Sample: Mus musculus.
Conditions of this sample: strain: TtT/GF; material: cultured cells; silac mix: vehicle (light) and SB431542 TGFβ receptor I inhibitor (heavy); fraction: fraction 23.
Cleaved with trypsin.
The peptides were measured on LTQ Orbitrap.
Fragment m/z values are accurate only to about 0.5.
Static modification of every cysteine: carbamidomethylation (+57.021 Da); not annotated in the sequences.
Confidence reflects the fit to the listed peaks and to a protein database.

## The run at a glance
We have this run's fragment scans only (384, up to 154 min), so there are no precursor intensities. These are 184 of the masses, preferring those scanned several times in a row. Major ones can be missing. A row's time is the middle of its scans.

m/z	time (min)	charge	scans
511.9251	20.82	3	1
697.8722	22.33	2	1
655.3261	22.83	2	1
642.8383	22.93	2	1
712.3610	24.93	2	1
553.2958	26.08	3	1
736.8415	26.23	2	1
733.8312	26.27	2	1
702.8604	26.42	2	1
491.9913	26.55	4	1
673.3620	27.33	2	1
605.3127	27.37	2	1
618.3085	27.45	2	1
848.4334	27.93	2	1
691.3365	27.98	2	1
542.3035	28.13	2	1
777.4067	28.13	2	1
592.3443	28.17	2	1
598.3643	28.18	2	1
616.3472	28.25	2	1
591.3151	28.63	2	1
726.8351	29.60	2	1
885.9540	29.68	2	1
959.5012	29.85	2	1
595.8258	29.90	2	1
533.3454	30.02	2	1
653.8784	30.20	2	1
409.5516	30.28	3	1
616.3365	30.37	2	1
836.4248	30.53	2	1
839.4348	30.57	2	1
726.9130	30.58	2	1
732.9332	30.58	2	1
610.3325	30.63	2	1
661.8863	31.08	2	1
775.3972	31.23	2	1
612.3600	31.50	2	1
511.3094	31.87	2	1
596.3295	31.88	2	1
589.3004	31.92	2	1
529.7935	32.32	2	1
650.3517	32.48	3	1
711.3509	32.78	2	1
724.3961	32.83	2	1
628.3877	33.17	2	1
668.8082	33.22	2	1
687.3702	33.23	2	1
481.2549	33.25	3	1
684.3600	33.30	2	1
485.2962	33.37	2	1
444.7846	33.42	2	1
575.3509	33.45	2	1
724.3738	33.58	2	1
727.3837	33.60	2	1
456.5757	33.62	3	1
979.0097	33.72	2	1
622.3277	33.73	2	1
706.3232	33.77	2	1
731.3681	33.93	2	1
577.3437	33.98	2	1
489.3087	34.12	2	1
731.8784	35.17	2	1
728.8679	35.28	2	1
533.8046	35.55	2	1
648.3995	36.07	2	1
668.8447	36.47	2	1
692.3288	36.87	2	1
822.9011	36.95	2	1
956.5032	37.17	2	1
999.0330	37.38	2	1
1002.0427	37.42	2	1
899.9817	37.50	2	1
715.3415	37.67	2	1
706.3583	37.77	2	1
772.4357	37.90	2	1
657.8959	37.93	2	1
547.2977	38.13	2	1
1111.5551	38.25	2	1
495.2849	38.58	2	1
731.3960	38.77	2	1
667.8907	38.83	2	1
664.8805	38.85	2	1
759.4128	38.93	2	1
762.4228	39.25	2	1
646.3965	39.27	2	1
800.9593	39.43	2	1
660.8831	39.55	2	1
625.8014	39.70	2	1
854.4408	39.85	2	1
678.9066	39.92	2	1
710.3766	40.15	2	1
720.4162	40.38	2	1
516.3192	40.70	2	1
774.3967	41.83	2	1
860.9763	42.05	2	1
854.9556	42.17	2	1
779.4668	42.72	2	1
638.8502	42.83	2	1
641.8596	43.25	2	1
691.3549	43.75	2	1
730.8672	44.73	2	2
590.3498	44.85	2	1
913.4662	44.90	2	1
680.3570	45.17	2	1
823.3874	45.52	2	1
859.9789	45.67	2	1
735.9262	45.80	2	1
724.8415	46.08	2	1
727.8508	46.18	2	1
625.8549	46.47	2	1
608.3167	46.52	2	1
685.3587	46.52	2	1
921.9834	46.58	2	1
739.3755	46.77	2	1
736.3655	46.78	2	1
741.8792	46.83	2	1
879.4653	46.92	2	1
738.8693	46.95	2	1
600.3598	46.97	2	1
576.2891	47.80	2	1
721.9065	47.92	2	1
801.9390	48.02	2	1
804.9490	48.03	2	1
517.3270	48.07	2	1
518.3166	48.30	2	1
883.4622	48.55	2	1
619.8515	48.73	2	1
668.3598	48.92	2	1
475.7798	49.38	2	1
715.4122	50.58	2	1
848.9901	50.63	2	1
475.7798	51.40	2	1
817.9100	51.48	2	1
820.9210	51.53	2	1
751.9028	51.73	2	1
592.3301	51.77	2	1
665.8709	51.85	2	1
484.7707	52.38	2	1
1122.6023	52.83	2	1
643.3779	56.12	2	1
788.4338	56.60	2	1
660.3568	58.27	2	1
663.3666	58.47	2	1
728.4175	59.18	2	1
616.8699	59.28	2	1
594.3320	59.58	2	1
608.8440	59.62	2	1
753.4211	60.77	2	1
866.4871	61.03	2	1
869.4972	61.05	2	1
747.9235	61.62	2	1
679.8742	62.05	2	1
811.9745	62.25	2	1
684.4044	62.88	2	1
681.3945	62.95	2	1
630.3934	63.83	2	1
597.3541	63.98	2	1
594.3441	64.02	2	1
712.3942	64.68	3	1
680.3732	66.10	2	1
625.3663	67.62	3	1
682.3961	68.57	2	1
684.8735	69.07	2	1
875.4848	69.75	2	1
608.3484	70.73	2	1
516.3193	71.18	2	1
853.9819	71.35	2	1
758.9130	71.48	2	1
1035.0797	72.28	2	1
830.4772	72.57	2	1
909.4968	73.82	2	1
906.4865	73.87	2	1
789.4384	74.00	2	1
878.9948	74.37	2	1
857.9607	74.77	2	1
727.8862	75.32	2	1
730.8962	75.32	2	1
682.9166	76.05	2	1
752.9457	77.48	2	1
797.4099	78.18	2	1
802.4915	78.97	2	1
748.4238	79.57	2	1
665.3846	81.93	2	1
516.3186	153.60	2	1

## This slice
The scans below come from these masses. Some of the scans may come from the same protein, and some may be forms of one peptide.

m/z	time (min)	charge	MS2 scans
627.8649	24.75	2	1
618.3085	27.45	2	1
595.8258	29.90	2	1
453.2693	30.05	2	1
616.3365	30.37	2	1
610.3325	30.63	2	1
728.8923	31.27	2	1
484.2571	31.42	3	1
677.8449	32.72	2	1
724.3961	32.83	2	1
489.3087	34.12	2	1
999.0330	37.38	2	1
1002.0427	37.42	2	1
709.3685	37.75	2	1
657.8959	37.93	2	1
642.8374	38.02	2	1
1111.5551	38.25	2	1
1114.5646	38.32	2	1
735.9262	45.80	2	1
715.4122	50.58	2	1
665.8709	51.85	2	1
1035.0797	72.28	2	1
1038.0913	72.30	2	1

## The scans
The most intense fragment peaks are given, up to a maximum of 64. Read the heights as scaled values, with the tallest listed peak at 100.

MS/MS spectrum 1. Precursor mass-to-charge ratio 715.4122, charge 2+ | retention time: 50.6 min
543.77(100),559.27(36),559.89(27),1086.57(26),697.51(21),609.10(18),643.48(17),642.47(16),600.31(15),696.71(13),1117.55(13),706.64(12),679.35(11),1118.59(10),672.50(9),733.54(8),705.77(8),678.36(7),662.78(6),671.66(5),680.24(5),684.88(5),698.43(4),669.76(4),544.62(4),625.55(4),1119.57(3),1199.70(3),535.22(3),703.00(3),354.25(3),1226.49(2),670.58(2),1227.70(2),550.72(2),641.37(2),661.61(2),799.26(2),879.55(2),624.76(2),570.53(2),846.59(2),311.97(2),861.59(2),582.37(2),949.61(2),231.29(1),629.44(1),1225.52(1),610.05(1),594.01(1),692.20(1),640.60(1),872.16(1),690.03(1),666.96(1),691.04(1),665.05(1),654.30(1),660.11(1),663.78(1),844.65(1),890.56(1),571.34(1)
What it could be: none found

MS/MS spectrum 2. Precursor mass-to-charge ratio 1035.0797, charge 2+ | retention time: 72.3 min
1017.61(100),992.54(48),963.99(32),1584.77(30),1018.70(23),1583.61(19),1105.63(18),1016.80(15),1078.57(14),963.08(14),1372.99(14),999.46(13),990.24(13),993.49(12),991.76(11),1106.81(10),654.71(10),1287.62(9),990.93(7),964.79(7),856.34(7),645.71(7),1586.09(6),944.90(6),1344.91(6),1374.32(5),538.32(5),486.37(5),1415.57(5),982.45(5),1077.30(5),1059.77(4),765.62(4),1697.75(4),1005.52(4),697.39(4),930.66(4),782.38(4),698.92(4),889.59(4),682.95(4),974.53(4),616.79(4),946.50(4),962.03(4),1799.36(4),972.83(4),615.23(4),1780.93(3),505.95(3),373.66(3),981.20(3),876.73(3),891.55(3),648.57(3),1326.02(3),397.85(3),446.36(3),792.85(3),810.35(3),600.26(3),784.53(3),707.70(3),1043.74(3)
What it could be:
1) AGQTQPNPGILPIQPALTPR, 99%
Ions assigned:
b7: 697.39
y7: 782.38
b10-H2O: 946.50
y9-H2O: 974.53
y9: 992.54
y9 M+1: 993.49
y19++: 999.46
y10: 1105.63
y10 M+1: 1106.81
b13: 1287.62
y13: 1372.99
b14: 1415.57
b16 or y15: 1583.61
b18-NH3: 1780.93

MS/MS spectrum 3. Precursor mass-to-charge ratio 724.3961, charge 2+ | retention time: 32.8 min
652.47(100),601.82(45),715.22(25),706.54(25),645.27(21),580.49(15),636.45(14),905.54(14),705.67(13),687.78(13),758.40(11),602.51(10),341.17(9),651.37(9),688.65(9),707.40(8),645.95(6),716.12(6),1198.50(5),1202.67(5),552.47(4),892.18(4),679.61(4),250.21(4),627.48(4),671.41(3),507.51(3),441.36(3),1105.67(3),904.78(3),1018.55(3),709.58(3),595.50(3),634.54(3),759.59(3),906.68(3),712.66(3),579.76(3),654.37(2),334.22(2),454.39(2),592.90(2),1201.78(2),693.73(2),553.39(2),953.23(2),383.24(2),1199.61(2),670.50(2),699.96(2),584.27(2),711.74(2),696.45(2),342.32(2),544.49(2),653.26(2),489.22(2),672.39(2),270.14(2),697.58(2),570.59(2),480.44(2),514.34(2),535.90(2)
What it could be:
1) ASSPSLFSTEGK[Label:13C(6)]PK[Label:13C(6)], 99%
Ions assigned:
y2: 250.21
y4: 441.36
y11++: 601.82
y12-H2O++: 636.45
y12++: 645.27
y6-NH3: 654.37
y6: 671.41
prec-H2O++: 715.22
y7: 758.40
y7 M+1: 759.59
y8: 905.54
y8 M+1: 906.68
y9: 1018.55
y10: 1105.67
b12: 1198.50
b12 M+1: 1199.61
y11: 1202.67

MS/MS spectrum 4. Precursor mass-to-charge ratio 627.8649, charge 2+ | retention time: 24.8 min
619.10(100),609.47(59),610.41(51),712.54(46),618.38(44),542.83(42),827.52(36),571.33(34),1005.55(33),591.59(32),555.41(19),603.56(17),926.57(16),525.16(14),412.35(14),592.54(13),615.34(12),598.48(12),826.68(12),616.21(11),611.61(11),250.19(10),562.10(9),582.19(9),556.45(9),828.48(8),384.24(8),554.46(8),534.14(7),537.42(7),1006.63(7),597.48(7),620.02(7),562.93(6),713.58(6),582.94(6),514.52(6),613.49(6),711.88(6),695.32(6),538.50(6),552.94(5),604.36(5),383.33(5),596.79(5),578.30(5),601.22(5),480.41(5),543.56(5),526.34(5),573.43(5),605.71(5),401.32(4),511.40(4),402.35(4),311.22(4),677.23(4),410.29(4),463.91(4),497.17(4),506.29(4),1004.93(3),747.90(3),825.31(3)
What it could be:
1) IGGTVDNSVR[Label:13C(6)]PK[Label:13C(6)], 99%
Ions assigned:
y2: 250.19
b4-H2O: 311.22
b5-H2O: 410.29
y3: 412.35
y8++: 463.91
y4: 511.40
y10++: 542.83
y11++: 571.33
y5: 598.48
prec-H2O++: 619.10
y6: 712.54
y6 M+1: 713.58
y7: 827.52
y7 M+1: 828.48
y8: 926.57
b10: 1005.55
b10 M+1: 1006.63

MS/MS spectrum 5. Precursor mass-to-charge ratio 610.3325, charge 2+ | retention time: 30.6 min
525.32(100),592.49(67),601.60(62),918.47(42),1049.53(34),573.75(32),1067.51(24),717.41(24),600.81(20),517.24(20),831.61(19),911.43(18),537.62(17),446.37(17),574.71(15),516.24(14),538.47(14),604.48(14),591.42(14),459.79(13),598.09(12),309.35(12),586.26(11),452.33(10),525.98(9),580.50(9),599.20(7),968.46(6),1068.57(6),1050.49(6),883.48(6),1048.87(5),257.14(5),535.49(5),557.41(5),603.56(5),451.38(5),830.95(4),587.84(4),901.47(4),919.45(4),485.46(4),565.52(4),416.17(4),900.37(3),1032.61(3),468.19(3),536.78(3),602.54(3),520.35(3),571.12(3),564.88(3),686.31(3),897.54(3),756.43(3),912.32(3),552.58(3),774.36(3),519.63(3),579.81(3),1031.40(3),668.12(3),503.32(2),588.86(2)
What it could be:
1) AVMSNLSAHGVK[Label:13C(6)], 99%
Ions assigned:
y3: 309.35
y4: 446.37
y9++: 459.79
b5: 503.32
y10-H2O++: 516.24
y5: 517.24
y10++: 525.32
y6-H2O: 586.26
prec-H2O++: 601.60
y6: 604.48
b7-NH3: 686.31
y7: 717.41
b8-H2O: 756.43
b8: 774.36
y8: 831.61
y9-NH3: 901.47
b9: 911.43
b9 M+1: 912.32
y9: 918.47
y9 M+1: 919.45
b10: 968.46
y10-NH3: 1032.61
y10: 1049.53
b11: 1067.51
b11 M+1: 1068.57

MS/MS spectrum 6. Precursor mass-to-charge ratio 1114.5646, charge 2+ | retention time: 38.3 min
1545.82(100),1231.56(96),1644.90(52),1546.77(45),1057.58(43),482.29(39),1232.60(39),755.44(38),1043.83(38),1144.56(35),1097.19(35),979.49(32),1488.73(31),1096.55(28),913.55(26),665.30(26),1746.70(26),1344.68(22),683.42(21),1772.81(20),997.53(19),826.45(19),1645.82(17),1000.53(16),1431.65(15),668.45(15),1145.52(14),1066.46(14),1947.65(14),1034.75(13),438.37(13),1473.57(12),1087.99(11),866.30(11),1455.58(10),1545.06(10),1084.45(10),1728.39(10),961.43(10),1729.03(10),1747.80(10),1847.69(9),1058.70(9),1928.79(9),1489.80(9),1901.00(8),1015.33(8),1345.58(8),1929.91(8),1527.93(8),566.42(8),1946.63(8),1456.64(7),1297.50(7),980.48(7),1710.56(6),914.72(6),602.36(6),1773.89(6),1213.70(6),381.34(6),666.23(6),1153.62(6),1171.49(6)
What it could be:
1) AAGGAGAQVGGSISSGSSASSVTVTR[Label:13C(6)], 99%
Ions assigned:
y3: 381.34
y4: 482.29
b8-H2O: 566.42
b9-H2O: 665.30
y6: 668.45
b9: 683.42
y7: 755.44
y8: 826.45
b12-H2O: 866.30
y9: 913.55
y9 M+1: 914.72
b13-H2O: 979.49
b13: 997.53
y10: 1000.53
y23++: 1015.33
y24-H2O++: 1034.75
y24++: 1043.83
y11: 1057.58
y11 M+1: 1058.70
b14-H2O: 1066.46
b14: 1084.45
y12: 1144.56
y12 M+1: 1145.52
b15-H2O: 1153.62
b15: 1171.49
y13-H2O: 1213.70
y13: 1231.56
y13 M+1: 1232.60
b17-H2O: 1297.50
y14: 1344.68
y14 M+1: 1345.58
y15: 1431.65
b19-H2O: 1455.58
b19: 1473.57
y16: 1488.73
y16 M+1: 1489.80
y17-H2O: 1527.93
y17: 1545.82
y17 M+1: 1546.77
y18: 1644.90
y18 M+1: 1645.82
b22: 1746.70
b22 M+1: 1747.80
y19: 1772.81
y19 M+1: 1773.89
y21: 1901.00

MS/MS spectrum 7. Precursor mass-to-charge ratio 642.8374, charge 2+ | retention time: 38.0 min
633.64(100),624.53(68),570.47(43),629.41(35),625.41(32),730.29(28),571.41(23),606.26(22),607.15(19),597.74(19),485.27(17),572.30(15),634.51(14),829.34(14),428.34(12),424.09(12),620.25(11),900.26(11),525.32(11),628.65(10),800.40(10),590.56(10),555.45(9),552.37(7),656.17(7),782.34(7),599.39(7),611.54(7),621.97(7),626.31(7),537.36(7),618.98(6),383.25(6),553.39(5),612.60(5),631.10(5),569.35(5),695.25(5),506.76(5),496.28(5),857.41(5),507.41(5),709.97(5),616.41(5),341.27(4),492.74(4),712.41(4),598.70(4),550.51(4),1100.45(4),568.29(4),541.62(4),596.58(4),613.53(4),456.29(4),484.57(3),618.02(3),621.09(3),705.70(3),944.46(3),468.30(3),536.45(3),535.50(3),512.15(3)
What it could be:
1) ALSIAVTGSGSCR[Label:13C(6)], 99%
Ions assigned:
y2: 341.27
y3 or a5: 428.34
b5: 456.29
y4-NH3: 468.30
y4: 485.27
b6-H2O: 537.36
b6: 555.45
y6: 629.41
prec-H2O++: 633.64
y7-H2O: 712.41
y7: 730.29
b9: 800.40
y8: 829.34
b10: 857.41
y9: 900.26
b11: 944.46
y11: 1100.45

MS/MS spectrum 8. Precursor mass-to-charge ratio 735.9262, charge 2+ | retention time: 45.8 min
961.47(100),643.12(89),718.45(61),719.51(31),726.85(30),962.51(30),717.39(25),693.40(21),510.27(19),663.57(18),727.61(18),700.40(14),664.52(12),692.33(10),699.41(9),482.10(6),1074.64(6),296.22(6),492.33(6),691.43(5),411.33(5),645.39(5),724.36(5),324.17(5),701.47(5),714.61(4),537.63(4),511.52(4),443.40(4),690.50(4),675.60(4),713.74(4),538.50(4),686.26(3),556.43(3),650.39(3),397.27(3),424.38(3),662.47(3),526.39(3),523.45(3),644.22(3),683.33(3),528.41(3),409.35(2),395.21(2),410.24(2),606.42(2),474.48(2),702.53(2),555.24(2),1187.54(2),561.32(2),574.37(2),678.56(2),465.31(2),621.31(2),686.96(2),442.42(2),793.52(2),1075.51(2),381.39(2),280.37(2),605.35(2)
What it could be:
1) VSPLLPATHVTMAK[Label:13C(6)], 99%
Ions assigned:
b5-H2O: 492.33
b5: 510.27
y5: 555.24
y12++: 643.12
a7: 650.39
b7: 678.56
y6: 692.33
prec-H2O++: 726.85
y9: 961.47
y9 M+1: 962.51
y10: 1074.64
y10 M+1: 1075.51
y11: 1187.54

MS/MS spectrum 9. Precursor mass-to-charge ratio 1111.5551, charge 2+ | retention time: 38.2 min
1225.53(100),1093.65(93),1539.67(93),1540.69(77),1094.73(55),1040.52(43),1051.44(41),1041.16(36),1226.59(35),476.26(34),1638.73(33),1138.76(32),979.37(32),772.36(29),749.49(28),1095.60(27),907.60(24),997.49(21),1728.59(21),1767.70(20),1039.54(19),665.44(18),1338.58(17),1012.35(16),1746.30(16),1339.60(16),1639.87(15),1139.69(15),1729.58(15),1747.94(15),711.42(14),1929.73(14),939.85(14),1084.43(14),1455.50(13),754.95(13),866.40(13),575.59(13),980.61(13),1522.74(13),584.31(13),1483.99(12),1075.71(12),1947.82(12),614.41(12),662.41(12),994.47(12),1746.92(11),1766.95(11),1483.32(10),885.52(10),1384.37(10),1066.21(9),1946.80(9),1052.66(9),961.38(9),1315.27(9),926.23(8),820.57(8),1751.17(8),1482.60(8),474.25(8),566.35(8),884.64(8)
Against scan 6, this peptide measures about 6.02 Da lighter. Recurring here: scan 6's b13, b14 and b22. Shifted by that mass: scan 6's y4 to 476.26, y6 to 662.41, y7 to 749.49, y8 to 820.57, y9 to 907.60.
What it could be:
1) AAGGAGAQVGGSISSGSSASSVTVTR, 99%
Ions assigned:
y4: 476.26
b8-H2O: 566.35
b8: 584.31
y6: 662.41
b9-H2O: 665.44
y7: 749.49
y8: 820.57
b12-H2O: 866.40
y9: 907.60
b13-H2O: 979.37
y10: 994.47
b13: 997.49
y24++: 1040.52
y11: 1051.44
b14: 1084.43
y12: 1138.76
y12 M+1: 1139.69
y13: 1225.53
y13 M+1: 1226.59
y14: 1338.58
y14 M+1: 1339.60
b19-H2O: 1455.50
y16: 1482.60
y17-NH3: 1522.74
y17: 1539.67
y17 M+1: 1540.69
y18: 1638.73
y18 M+1: 1639.87
b22: 1746.92
b22 M+1: 1747.94
y19: 1766.95
b24-NH3: 1929.73
b24: 1946.80

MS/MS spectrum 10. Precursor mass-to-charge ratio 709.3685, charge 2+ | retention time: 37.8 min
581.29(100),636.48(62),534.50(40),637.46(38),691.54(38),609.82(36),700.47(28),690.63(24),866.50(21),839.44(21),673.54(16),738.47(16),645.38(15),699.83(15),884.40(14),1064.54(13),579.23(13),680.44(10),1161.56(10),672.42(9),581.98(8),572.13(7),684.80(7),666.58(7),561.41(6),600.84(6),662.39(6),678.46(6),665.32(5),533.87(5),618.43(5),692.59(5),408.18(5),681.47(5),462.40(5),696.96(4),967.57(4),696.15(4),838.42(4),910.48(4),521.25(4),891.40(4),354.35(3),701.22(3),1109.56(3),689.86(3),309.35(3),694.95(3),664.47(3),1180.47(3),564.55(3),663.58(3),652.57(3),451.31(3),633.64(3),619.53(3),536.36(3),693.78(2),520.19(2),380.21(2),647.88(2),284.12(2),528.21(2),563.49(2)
What it could be:
1) GAAGPPGATGFPGAAGR[Label:13C(6)], 99%
Ions assigned:
y4: 380.21
b6: 451.31
y6: 534.50
b8: 579.23
y13++: 581.29
y14++: 609.82
y15-H2O++: 636.48
y15++: 645.38
b9-H2O: 662.39
b9-H2O M+1: 663.58
b9: 680.44
prec-H2O++: 700.47
y8: 738.47
y9: 839.44
b11-H2O: 866.50
b11: 884.40
y10: 910.48
y11: 967.57
y12: 1064.54
b14: 1109.56
y13: 1161.56
b15: 1180.47

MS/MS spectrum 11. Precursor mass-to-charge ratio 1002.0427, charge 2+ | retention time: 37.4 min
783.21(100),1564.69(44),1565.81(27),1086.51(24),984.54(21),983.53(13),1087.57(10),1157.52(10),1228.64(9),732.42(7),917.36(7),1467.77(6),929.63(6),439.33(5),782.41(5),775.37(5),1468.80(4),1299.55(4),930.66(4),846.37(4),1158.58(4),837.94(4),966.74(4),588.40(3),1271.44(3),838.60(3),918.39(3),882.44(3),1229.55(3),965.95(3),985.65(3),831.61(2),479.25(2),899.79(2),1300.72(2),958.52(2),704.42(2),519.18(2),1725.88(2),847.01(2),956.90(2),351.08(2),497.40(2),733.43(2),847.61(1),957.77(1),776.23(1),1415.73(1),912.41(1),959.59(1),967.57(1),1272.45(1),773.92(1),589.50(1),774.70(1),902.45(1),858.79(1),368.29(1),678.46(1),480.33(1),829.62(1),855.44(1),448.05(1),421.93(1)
What it could be:
1) APAAQPPAAAAPSAVGSPAAAPR[Label:13C(6)], 99%
Ions assigned:
b5: 439.33
y6: 588.40
y6 M+1: 589.50
y8: 732.42
y8 M+1: 733.43
b9: 775.37
b9 M+1: 776.23
y18++: 783.21
y9: 831.61
y19-H2O++: 837.94
b10: 846.37
y20++: 882.44
b11: 917.36
b11 M+1: 918.39
y22++: 966.74
y12: 1086.51
y12 M+1: 1087.57
y13: 1157.52
y13 M+1: 1158.58
y14: 1228.64
y14 M+1: 1229.55
b15: 1271.44
b15 M+1: 1272.45
y15: 1299.55
y15 M+1: 1300.72
y17: 1467.77
y17 M+1: 1468.80
y18: 1564.69

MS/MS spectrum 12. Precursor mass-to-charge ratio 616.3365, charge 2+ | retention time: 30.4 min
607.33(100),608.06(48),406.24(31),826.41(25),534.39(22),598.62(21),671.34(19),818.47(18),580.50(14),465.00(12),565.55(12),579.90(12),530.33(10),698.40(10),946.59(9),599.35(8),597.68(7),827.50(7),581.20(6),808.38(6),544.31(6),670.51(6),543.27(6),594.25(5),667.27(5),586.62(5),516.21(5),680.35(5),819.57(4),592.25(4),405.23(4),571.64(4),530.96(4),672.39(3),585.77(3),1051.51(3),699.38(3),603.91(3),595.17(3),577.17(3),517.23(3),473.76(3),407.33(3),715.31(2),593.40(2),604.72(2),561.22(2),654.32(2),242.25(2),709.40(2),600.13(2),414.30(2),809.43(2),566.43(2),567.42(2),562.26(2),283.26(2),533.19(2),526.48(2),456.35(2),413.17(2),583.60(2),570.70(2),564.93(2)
What it could be:
1) ATIQFHQPQR[Label:13C(6)], 99%
Ions assigned:
y3: 406.24
y3 M+1: 407.33
b4: 414.30
y7++: 473.76
y8++: 530.33
y4: 534.39
b5-H2O: 543.27
b5-NH3: 544.31
b5: 561.22
prec-H2O++: 607.33
y5-NH3: 654.32
y5: 671.34
y5 M+1: 672.39
b6-H2O: 680.35
b6: 698.40
b6 M+1: 699.38
b7-H2O: 808.38
y6: 818.47
y6 M+1: 819.57
b7: 826.41
b7 M+1: 827.50
y7: 946.59
b9: 1051.51

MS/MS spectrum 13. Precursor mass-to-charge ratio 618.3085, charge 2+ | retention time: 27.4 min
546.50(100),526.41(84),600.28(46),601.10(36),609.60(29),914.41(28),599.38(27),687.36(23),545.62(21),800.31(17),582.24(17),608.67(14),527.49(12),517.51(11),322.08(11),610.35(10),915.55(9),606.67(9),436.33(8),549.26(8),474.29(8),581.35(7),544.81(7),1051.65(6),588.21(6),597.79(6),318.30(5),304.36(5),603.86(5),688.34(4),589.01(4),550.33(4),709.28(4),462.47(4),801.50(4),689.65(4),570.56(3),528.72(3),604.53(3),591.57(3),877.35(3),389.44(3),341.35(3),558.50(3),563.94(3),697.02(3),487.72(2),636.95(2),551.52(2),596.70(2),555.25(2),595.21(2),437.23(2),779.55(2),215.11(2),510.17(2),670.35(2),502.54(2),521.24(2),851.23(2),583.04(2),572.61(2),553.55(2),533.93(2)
What it could be:
1) AIHNICSVCR[Label:13C(6)], 99%
Ions assigned:
b3: 322.08
y2: 341.35
b4: 436.33
b4 M+1: 437.23
y4-NH3: 510.17
y8-H2O++: 517.51
y8++: 526.41
b5: 549.26
prec-H2O++: 609.60
y5-NH3: 670.35
y5: 687.36
y5 M+1: 688.34
b6: 709.28
y6: 800.31
y6 M+1: 801.50
b8-H2O: 877.35
y7: 914.41
y7 M+1: 915.55
y8: 1051.65

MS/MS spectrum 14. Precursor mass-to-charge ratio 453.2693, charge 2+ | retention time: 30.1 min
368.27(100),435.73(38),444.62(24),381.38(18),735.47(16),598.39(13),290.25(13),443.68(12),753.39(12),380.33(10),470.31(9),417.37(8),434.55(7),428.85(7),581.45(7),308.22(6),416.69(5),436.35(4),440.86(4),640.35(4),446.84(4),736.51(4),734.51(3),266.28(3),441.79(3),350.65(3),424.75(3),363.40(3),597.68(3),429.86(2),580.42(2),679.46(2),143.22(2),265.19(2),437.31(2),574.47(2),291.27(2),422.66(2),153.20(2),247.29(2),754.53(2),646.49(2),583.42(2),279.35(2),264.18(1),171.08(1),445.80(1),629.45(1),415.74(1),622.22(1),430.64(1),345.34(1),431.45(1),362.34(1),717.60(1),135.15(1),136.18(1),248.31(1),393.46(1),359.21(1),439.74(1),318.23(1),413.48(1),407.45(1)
What it could be:
1) GIHQGFLK[Label:13C(6)], 99%
Ions assigned:
a2: 143.22
y2: 266.28
b3-H2O: 290.25
b3: 308.22
y6++: 368.27
y7++: 424.75
b4: 436.35
prec-H2O++: 444.62
y4: 470.31
y5-H2O: 580.42
y5-NH3: 581.45
y5: 598.39
b6: 640.35
y6: 735.47
b7: 753.39
b7 M+1: 754.53

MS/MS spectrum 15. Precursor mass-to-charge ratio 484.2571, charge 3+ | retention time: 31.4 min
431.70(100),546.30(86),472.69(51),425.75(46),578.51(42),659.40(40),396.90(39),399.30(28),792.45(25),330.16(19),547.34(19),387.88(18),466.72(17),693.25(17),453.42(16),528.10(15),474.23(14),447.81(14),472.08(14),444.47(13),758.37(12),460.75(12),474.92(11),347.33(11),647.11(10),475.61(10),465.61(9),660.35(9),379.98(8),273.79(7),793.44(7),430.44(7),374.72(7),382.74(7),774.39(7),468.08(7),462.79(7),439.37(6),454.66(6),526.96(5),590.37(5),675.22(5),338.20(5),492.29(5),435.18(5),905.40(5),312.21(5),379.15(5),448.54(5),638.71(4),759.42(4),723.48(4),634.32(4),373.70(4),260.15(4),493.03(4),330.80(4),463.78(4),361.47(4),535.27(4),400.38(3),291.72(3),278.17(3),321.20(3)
What it could be:
1) ASHTAPQVLFSHR, 99%
Ions assigned:
b3-H2O: 278.17
y2: 312.21
y5++: 330.16
b7++: 347.33
b4-H2O: 379.15
y6++: 379.98
b8-H2O++: 387.88
b8++: 396.90
y3: 399.30
y3 M+1: 400.38
y11+++: 431.70
b9++: 453.42
y12+++: 460.75
y8++: 492.29
b10++: 526.96
y9++: 528.10
y4: 546.30
y4 M+1: 547.34
y10++: 578.51
y11++: 647.11
y5: 659.40
y5 M+1: 660.35
b7: 693.25
y6: 758.37
y6 M+1: 759.42
b8: 792.45
b8 M+1: 793.44
b9: 905.40

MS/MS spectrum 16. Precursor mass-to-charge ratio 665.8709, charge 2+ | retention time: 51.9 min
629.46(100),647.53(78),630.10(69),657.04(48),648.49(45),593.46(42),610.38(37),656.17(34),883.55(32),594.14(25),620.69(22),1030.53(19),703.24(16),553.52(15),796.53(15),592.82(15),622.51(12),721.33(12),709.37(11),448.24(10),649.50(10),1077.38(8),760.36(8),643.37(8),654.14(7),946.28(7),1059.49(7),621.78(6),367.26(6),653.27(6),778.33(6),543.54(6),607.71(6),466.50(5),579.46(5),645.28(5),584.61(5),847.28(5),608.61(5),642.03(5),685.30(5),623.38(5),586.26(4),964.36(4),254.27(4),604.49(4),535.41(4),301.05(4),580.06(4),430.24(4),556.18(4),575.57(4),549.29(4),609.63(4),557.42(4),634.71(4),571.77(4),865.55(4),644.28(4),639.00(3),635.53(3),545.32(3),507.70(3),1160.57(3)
What it could be:
1) ASAAFSSVGSVITK[Label:13C(6)], 99%
Ions assigned:
y2: 254.27
b4: 301.05
y3: 367.26
b5-H2O: 430.24
b5: 448.24
y4: 466.50
y5: 553.52
y6: 610.38
b7: 622.51
b7 M+1: 623.38
prec-H2O++: 657.04
b8-H2O: 703.24
y7: 709.37
b8: 721.33
b9-H2O: 760.36
b9: 778.33
y8: 796.53
b10-H2O: 847.28
y9: 883.55
b11: 964.36
y10: 1030.53
b12-H2O: 1059.49
b12: 1077.38
b13-H2O: 1160.57

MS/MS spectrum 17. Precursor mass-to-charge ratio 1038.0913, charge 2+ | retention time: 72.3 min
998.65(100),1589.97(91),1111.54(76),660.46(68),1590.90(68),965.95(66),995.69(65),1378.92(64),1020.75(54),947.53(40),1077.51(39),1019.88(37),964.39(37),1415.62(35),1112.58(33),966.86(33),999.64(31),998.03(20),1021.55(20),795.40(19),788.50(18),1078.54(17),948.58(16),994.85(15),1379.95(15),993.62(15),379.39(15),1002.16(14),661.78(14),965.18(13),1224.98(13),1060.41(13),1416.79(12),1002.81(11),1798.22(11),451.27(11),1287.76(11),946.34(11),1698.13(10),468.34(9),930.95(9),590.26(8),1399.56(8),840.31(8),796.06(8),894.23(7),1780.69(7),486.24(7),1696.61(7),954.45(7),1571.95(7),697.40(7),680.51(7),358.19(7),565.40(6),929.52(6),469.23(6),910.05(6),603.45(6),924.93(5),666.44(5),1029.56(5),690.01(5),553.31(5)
Compared with scan 2, the neutral mass is about 6.02 Da heavier. Shared peaks include scan 2's b7 and b13. Shifted by that mass, divided by the ion's charge: that scan's y7 to 788.50, y9 to 998.65, y10 to 1111.54, y13 to 1378.92, y19++ to 1002.81.
What it could be:
1) AGQTQPNPGILPIQPALTPR[Label:13C(6)], 99%
Ions assigned:
b4: 358.19
y3: 379.39
b5-H2O: 468.34
b5: 486.24
b6-H2O: 565.40
y6: 660.46
b7-NH3: 680.51
y13++: 690.01
b7: 697.40
y7: 788.50
y15++: 795.40
y17++: 910.05
b10-H2O: 946.34
b10: 964.39
y19-H2O++: 993.62
y9: 998.65
y9 M+1: 999.64
y19++: 1002.81
b11: 1077.51
b11 M+1: 1078.54
y10: 1111.54
y10 M+1: 1112.58
y11: 1224.98
b13: 1287.76
y13: 1378.92
y13 M+1: 1379.95
y15-H2O: 1571.95
y15: 1589.97
y15 M+1: 1590.90

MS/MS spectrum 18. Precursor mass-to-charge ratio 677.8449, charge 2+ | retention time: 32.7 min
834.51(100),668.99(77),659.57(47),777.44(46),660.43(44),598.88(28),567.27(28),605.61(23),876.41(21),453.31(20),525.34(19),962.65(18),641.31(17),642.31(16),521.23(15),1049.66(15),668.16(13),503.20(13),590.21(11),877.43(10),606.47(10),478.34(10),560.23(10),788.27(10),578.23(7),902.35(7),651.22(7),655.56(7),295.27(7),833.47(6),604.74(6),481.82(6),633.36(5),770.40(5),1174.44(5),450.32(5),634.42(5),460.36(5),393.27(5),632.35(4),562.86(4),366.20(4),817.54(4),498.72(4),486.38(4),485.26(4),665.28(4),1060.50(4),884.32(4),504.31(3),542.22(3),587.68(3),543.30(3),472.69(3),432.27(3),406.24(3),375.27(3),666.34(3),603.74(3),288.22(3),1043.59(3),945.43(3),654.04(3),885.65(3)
What it could be:
1) ASFSQGPINSANR[Label:13C(6)], 99%
Ions assigned:
b3-H2O: 288.22
y2: 295.27
y3: 366.20
b4-H2O: 375.27
b4: 393.27
y4: 453.31
y9++: 481.82
b5-H2O: 503.20
b5: 521.23
y10++: 525.34
b6-H2O: 560.23
y5: 567.27
b6: 578.23
y11++: 598.88
prec-H2O++: 668.99
b8-H2O: 770.40
y7: 777.44
b8: 788.27
y8: 834.51
b9-H2O: 884.32
b9: 902.35
y9-NH3: 945.43
y9: 962.65
b11-NH3: 1043.59
y10: 1049.66
b11: 1060.50
b12: 1174.44

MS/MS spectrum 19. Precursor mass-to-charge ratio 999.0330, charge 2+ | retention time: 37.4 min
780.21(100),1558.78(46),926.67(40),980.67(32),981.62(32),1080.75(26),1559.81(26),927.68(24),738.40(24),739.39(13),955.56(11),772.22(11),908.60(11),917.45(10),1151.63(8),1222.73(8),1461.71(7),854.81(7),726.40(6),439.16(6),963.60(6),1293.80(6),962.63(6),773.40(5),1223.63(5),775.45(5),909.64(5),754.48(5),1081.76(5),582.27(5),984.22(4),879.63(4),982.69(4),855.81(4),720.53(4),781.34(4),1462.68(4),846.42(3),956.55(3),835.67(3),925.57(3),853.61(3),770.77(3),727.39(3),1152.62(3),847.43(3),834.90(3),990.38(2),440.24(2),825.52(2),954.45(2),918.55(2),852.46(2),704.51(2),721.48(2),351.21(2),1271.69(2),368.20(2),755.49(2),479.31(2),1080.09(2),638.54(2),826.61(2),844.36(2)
Compared with scan 11, the neutral mass is about 6.02 Da lighter. Recurring here: scan 11's b5, b9, b10, b11 and b15. Moved by the same mass: scan 11's y6 to 582.27, y8 to 726.40, y9 to 825.52, y12 to 1080.75, y13 to 1151.63.
What it could be:
1) APAAQPPAAAAPSAVGSPAAAPR, 98%
Ions assigned:
b5: 439.16
y6: 582.27
b8: 704.51
y8: 726.40
y8 M+1: 727.39
b9: 775.45
y18++: 780.21
y9: 825.52
b10: 846.42
b11: 917.45
b11 M+1: 918.55
y22++: 963.60
y12: 1080.75
y12 M+1: 1081.76
y13: 1151.63
y13 M+1: 1152.62
y14: 1222.73
y14 M+1: 1223.63
b15: 1271.69
y15: 1293.80
y17: 1461.71
y17 M+1: 1462.68
y18: 1558.78
y18 M+1: 1559.81

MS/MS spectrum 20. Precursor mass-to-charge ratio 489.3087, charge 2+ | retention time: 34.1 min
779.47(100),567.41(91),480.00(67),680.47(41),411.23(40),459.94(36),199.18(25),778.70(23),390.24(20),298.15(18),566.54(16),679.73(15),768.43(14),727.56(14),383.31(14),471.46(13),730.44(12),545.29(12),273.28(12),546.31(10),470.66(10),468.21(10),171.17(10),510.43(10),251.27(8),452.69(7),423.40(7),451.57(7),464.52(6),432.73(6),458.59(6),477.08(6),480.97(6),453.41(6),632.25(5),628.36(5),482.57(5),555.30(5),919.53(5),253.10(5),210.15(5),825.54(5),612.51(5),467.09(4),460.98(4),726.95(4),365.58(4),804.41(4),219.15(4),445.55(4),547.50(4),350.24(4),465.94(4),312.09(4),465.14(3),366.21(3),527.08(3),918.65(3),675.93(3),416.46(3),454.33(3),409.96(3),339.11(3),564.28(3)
What it could be:
1) VVVLGSGGVGK[Label:13C(6)], 99%
Ions assigned:
a2: 171.17
b2: 199.18
y2: 210.15
b3: 298.15
y4: 366.21
a4: 383.31
y9++: 390.24
b4: 411.23
y5: 423.40
b5: 468.21
prec-H2O++: 480.00
y6: 510.43
b6: 555.30
y7: 567.41
b7: 612.51
y8: 680.47
b9: 768.43
y9: 779.47
b10: 825.54

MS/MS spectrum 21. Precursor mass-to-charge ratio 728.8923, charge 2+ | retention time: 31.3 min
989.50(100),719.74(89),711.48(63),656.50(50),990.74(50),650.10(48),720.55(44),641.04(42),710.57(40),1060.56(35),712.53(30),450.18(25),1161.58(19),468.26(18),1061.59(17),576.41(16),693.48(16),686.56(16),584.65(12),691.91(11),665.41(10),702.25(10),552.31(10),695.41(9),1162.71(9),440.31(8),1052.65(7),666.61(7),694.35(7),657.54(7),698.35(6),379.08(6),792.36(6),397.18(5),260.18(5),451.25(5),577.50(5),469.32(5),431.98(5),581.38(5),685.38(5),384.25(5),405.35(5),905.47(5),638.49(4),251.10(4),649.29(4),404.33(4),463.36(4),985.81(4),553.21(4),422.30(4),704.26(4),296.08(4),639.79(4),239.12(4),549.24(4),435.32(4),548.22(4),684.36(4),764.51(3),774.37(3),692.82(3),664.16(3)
Compared with scan 15, this peptide measures about 6.02 Da heavier. The peaks in common include that scan's b8 and b9. Shifted by that mass, divided by the ion's charge: scan 15's y3 to 405.35, y4 to 552.31, y5 to 665.41, y10++ to 581.38, y11++ to 650.10.
What it could be:
1) ASHTAPQVLFSHR[Label:13C(6)], 99%
Ions assigned:
b3: 296.08
b4-H2O: 379.08
b4: 397.18
y3: 405.35
a5: 440.31
b5-H2O: 450.18
b5-H2O M+1: 451.25
b5: 468.26
b5 M+1: 469.32
y4: 552.31
y4 M+1: 553.21
y10++: 581.38
y11-H2O++: 641.04
y11++: 650.10
y5: 665.41
b7 or y12++: 693.48
prec-H2O++: 719.74
b8-H2O: 774.37
b8: 792.36
b9: 905.47
y8: 989.50
b10: 1052.65
y9: 1060.56
y9 M+1: 1061.59
y10: 1161.58
y10 M+1: 1162.71

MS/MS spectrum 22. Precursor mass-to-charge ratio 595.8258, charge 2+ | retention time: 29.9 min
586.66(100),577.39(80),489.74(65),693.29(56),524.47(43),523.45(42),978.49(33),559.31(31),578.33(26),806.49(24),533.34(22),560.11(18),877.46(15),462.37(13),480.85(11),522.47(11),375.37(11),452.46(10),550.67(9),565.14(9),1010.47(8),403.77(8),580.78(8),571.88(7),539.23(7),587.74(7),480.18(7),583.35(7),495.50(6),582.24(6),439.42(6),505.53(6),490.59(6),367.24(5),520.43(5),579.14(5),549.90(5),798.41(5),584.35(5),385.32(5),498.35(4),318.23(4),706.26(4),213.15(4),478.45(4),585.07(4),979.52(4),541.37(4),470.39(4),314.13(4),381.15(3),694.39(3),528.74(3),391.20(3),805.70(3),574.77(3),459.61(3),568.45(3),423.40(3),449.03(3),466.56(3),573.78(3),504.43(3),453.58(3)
What it could be:
1) LVTALCASGHR[Label:13C(6)], 99%
Ions assigned:
b2: 213.15
b3: 314.13
y2: 318.23
b4-H2O: 367.24
y3: 375.37
b4: 385.32
y4: 462.37
a5: 470.39
y9-H2O++: 480.85
y9++: 489.74
b5: 498.35
y5: 533.34
prec-H2O++: 586.66
y6: 693.29
y6 M+1: 694.39
b8-H2O: 798.41
y7: 806.49
y8: 877.46
y9: 978.49
y9 M+1: 979.52
b10: 1010.47

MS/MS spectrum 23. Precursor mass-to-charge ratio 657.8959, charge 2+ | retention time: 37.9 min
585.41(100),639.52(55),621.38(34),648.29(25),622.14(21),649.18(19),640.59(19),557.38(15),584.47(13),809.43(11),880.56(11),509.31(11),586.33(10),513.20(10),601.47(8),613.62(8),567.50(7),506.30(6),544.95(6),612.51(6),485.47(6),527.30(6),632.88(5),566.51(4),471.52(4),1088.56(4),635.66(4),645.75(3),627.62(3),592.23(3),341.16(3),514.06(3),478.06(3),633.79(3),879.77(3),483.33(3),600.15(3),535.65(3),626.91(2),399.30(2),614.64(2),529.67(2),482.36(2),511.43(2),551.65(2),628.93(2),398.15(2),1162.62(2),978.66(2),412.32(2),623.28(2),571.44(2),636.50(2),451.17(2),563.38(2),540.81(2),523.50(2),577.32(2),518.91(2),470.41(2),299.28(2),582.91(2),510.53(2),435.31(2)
What it could be:
1) LIAHAGSLTNLAK[Label:13C(6)], 99%
Ions assigned:
b5: 506.30
y10++: 509.31
y11++: 544.95
y12++: 601.47
y8: 809.43
y9: 880.56
y11: 1088.56
b12: 1162.62

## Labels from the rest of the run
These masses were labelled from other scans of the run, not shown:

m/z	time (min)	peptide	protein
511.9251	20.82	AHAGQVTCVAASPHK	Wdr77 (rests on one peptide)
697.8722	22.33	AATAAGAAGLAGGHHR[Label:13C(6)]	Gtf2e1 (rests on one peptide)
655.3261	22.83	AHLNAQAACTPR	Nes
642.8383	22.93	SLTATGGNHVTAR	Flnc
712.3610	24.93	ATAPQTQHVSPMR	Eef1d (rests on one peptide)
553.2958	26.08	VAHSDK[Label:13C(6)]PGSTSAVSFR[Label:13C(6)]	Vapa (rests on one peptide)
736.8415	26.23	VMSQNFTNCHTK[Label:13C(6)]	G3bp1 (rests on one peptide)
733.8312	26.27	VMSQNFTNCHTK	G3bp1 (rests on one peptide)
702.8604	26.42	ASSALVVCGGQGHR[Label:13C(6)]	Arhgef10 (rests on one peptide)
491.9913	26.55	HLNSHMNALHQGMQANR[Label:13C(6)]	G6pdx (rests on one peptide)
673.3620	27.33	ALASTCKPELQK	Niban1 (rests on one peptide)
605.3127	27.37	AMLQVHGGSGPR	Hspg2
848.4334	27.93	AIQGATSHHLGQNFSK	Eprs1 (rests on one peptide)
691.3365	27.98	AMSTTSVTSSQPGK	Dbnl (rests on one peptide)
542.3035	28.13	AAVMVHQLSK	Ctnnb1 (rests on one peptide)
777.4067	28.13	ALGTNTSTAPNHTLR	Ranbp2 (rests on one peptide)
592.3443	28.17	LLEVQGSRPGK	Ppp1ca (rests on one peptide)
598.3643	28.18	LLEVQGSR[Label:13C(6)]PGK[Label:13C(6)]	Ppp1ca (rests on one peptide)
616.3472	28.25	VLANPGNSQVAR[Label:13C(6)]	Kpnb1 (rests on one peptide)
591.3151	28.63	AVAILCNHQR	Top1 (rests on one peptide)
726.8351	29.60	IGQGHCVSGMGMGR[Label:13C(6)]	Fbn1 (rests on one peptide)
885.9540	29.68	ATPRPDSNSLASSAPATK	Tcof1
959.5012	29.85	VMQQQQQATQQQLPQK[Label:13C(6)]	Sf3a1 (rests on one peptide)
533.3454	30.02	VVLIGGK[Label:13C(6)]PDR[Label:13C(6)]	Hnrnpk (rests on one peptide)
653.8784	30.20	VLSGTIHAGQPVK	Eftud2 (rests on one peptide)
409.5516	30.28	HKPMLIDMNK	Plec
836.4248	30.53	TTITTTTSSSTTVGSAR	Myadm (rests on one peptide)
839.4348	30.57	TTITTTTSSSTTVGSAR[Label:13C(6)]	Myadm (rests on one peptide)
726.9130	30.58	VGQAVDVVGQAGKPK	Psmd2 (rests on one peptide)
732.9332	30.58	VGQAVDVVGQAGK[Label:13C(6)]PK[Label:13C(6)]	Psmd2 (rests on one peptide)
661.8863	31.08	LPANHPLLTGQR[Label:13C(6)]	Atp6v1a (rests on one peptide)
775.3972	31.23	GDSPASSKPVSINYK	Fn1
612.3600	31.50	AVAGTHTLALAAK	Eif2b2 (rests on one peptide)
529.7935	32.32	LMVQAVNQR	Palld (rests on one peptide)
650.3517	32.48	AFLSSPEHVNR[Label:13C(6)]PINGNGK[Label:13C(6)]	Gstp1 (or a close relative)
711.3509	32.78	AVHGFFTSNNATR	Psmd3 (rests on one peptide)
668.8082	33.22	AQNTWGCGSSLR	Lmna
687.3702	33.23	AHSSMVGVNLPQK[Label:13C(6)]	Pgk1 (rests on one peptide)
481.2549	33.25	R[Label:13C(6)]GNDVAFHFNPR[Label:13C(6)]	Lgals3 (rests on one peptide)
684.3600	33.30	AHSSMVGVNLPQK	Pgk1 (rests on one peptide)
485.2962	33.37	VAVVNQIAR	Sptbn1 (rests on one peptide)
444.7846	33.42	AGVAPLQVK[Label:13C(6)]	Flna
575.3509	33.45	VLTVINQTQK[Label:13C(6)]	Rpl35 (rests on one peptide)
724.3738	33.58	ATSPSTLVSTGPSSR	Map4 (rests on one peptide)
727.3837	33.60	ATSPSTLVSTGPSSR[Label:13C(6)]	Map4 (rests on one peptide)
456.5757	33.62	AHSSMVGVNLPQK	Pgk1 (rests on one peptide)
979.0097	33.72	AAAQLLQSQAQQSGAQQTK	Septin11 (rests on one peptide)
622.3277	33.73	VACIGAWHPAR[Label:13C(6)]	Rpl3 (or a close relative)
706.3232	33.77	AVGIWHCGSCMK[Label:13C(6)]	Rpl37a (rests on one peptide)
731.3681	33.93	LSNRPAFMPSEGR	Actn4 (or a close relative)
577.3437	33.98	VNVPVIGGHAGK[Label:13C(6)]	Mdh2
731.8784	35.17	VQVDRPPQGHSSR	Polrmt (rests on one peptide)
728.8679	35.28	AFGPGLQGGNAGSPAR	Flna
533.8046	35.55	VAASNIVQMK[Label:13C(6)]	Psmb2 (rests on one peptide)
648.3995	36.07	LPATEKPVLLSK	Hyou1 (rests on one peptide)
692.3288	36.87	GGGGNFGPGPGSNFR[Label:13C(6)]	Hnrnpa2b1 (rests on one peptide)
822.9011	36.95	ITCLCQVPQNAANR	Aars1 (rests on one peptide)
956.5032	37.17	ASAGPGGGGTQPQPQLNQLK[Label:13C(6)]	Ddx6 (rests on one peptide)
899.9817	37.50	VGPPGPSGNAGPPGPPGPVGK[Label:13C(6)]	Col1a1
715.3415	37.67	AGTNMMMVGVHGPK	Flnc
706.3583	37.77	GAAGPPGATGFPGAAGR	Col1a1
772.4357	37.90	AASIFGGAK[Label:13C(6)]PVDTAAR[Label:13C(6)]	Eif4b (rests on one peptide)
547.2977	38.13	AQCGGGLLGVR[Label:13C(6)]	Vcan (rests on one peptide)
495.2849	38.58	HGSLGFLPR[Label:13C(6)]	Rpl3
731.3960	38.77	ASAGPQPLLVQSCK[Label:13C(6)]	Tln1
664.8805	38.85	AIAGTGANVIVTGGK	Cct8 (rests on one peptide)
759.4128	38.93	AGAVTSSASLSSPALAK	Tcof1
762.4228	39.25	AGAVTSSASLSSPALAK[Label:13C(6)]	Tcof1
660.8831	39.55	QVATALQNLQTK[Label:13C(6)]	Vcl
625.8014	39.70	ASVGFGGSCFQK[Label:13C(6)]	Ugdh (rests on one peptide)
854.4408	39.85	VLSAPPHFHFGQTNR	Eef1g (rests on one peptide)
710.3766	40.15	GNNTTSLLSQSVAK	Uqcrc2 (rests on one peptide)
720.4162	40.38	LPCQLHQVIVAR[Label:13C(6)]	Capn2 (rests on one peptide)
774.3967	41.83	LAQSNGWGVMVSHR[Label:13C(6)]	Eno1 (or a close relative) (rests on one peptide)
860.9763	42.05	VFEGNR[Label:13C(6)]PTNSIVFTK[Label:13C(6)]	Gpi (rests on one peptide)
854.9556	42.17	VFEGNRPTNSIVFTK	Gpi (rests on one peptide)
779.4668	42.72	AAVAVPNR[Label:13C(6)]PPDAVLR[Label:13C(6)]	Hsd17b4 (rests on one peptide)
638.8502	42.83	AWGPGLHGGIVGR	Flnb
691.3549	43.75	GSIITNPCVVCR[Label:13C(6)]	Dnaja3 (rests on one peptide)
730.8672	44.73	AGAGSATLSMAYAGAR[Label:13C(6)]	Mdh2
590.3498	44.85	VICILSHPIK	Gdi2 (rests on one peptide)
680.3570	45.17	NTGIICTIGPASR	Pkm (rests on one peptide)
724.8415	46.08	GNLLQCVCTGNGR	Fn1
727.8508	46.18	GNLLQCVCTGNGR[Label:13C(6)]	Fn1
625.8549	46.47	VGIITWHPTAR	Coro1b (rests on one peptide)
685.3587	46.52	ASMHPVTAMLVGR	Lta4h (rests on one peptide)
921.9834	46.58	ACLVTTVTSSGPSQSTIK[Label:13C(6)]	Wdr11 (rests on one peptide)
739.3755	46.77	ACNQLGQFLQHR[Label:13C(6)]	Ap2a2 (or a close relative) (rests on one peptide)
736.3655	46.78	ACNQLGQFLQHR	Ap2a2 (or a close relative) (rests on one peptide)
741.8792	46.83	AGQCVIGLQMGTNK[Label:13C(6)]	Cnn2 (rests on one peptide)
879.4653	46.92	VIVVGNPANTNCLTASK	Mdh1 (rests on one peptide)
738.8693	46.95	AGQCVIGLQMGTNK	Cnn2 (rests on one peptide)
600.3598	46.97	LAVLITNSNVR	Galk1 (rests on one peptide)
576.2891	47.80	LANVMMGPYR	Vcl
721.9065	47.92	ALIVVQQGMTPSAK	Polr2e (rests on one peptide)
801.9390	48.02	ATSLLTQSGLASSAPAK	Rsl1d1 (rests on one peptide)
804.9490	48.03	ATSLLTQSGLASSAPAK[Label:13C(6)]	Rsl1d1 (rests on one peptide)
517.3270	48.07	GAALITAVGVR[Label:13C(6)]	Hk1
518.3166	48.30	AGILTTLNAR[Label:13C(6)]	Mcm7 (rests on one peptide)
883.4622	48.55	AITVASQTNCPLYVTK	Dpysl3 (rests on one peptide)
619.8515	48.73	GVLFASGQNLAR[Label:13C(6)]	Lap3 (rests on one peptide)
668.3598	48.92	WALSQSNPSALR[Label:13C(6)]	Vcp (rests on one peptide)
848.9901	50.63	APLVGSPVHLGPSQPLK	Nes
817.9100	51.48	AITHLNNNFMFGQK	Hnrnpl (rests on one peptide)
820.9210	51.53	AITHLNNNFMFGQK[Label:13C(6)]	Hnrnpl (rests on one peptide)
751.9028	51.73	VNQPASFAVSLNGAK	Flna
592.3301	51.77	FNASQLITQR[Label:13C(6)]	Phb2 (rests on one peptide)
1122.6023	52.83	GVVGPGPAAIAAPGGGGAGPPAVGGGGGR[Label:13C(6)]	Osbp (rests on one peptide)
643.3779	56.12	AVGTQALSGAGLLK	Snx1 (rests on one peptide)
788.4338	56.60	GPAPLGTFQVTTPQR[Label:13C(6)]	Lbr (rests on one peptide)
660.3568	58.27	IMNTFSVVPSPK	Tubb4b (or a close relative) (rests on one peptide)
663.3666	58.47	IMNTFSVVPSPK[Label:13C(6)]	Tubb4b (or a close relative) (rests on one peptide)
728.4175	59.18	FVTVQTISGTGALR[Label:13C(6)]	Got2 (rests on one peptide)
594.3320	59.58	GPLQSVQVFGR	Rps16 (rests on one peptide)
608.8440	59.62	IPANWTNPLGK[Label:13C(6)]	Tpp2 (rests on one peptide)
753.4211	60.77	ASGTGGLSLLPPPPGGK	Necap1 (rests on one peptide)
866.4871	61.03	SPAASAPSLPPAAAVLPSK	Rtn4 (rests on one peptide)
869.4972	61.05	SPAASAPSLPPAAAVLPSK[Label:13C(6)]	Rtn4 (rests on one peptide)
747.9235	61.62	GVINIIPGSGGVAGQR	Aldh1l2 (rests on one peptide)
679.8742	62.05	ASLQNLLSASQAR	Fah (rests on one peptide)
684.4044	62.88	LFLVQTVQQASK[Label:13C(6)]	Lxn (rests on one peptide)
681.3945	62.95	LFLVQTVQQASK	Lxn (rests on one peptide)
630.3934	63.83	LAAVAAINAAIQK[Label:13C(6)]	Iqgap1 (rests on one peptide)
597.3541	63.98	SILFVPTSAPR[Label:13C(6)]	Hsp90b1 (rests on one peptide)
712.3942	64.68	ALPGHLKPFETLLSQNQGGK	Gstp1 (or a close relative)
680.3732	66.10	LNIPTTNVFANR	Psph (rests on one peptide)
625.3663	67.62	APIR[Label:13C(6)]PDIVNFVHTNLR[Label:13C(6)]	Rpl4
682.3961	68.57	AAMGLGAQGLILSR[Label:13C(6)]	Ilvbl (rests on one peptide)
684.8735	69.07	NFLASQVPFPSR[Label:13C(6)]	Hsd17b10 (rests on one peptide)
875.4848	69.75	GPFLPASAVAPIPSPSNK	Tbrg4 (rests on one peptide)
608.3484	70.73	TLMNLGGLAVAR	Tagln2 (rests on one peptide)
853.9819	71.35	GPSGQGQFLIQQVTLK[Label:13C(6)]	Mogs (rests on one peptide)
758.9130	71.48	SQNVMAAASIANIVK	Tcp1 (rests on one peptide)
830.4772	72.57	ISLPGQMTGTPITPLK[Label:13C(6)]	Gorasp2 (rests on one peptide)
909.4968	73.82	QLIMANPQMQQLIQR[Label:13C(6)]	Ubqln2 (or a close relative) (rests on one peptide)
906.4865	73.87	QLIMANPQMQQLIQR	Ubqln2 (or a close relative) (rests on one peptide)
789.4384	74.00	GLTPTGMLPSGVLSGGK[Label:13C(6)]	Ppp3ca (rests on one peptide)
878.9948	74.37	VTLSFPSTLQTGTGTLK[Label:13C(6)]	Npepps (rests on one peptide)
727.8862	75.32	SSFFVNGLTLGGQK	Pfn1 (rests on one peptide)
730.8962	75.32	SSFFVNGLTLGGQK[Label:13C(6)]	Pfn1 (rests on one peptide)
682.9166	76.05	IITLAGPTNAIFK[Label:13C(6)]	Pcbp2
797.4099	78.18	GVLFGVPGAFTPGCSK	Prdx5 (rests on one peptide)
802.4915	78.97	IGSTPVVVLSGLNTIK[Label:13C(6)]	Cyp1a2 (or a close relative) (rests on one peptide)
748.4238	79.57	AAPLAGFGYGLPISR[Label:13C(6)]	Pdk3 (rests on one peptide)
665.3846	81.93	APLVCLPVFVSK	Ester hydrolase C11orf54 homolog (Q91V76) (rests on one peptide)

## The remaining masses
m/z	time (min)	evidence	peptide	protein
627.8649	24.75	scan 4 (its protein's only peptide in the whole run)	IGGTVDNSVR[Label:13C(6)]PK[Label:13C(6)]	Ano6 (rests on one peptide)
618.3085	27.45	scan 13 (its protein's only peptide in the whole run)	AIHNICSVCR[Label:13C(6)]	Tnpo3 (rests on one peptide)
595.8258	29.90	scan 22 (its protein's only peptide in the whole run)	LVTALCASGHR[Label:13C(6)]	Dtymk (rests on one peptide)
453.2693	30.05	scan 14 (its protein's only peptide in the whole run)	GIHQGFLK[Label:13C(6)]	Serpinb9b (rests on one peptide)
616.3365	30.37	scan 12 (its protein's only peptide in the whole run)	ATIQFHQPQR[Label:13C(6)]	Riox2 (rests on one peptide)
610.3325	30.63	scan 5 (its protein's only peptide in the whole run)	AVMSNLSAHGVK[Label:13C(6)]	Gcn1 (rests on one peptide)
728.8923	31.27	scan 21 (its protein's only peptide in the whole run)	ASHTAPQVLFSHR[Label:13C(6)]	Arpc2 (rests on one peptide)
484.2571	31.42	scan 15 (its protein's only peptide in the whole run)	ASHTAPQVLFSHR	Arpc2 (rests on one peptide)
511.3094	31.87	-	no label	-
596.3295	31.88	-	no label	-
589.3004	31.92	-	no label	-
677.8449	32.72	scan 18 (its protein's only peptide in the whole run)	ASFSQGPINSANR[Label:13C(6)]	Lypla1 (rests on one peptide)
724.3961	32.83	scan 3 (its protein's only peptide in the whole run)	ASSPSLFSTEGK[Label:13C(6)]PK[Label:13C(6)]	Sh3kbp1 (rests on one peptide)
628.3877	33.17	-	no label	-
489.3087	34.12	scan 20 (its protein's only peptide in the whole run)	VVVLGSGGVGK[Label:13C(6)]	Rap2a (or a close relative) (rests on one peptide)
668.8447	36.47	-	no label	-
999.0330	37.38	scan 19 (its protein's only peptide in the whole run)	APAAQPPAAAAPSAVGSPAAAPR	Chchd2 (rests on one peptide)
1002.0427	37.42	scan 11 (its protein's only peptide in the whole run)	APAAQPPAAAAPSAVGSPAAAPR[Label:13C(6)]	Chchd2 (rests on one peptide)
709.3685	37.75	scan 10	GAAGPPGATGFPGAAGR[Label:13C(6)]	Col1a1
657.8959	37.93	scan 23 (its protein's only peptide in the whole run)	LIAHAGSLTNLAK[Label:13C(6)]	Nop56 (rests on one peptide)
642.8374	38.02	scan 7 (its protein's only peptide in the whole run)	ALSIAVTGSGSCR[Label:13C(6)]	Dag1 (rests on one peptide)
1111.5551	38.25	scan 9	AAGGAGAQVGGSISSGSSASSVTVTR	Lmna
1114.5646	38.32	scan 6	AAGGAGAQVGGSISSGSSASSVTVTR[Label:13C(6)]	Lmna
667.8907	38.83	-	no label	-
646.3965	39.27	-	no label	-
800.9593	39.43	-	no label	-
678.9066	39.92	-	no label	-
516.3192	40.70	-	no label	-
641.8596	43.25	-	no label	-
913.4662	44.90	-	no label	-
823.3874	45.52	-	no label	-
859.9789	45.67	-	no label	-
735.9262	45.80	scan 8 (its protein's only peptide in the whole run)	VSPLLPATHVTMAK[Label:13C(6)]	Iars2 (rests on one peptide)
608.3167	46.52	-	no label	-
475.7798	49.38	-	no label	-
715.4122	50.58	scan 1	no label	-
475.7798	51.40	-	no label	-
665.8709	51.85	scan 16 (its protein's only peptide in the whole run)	ASAAFSSVGSVITK[Label:13C(6)]	Tpd52 (rests on one peptide)
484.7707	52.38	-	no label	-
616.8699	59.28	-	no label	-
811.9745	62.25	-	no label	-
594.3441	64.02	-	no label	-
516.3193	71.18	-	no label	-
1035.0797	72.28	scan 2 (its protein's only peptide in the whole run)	AGQTQPNPGILPIQPALTPR	Aak1 (rests on one peptide)
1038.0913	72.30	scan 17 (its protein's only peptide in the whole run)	AGQTQPNPGILPIQPALTPR[Label:13C(6)]	Aak1 (rests on one peptide)
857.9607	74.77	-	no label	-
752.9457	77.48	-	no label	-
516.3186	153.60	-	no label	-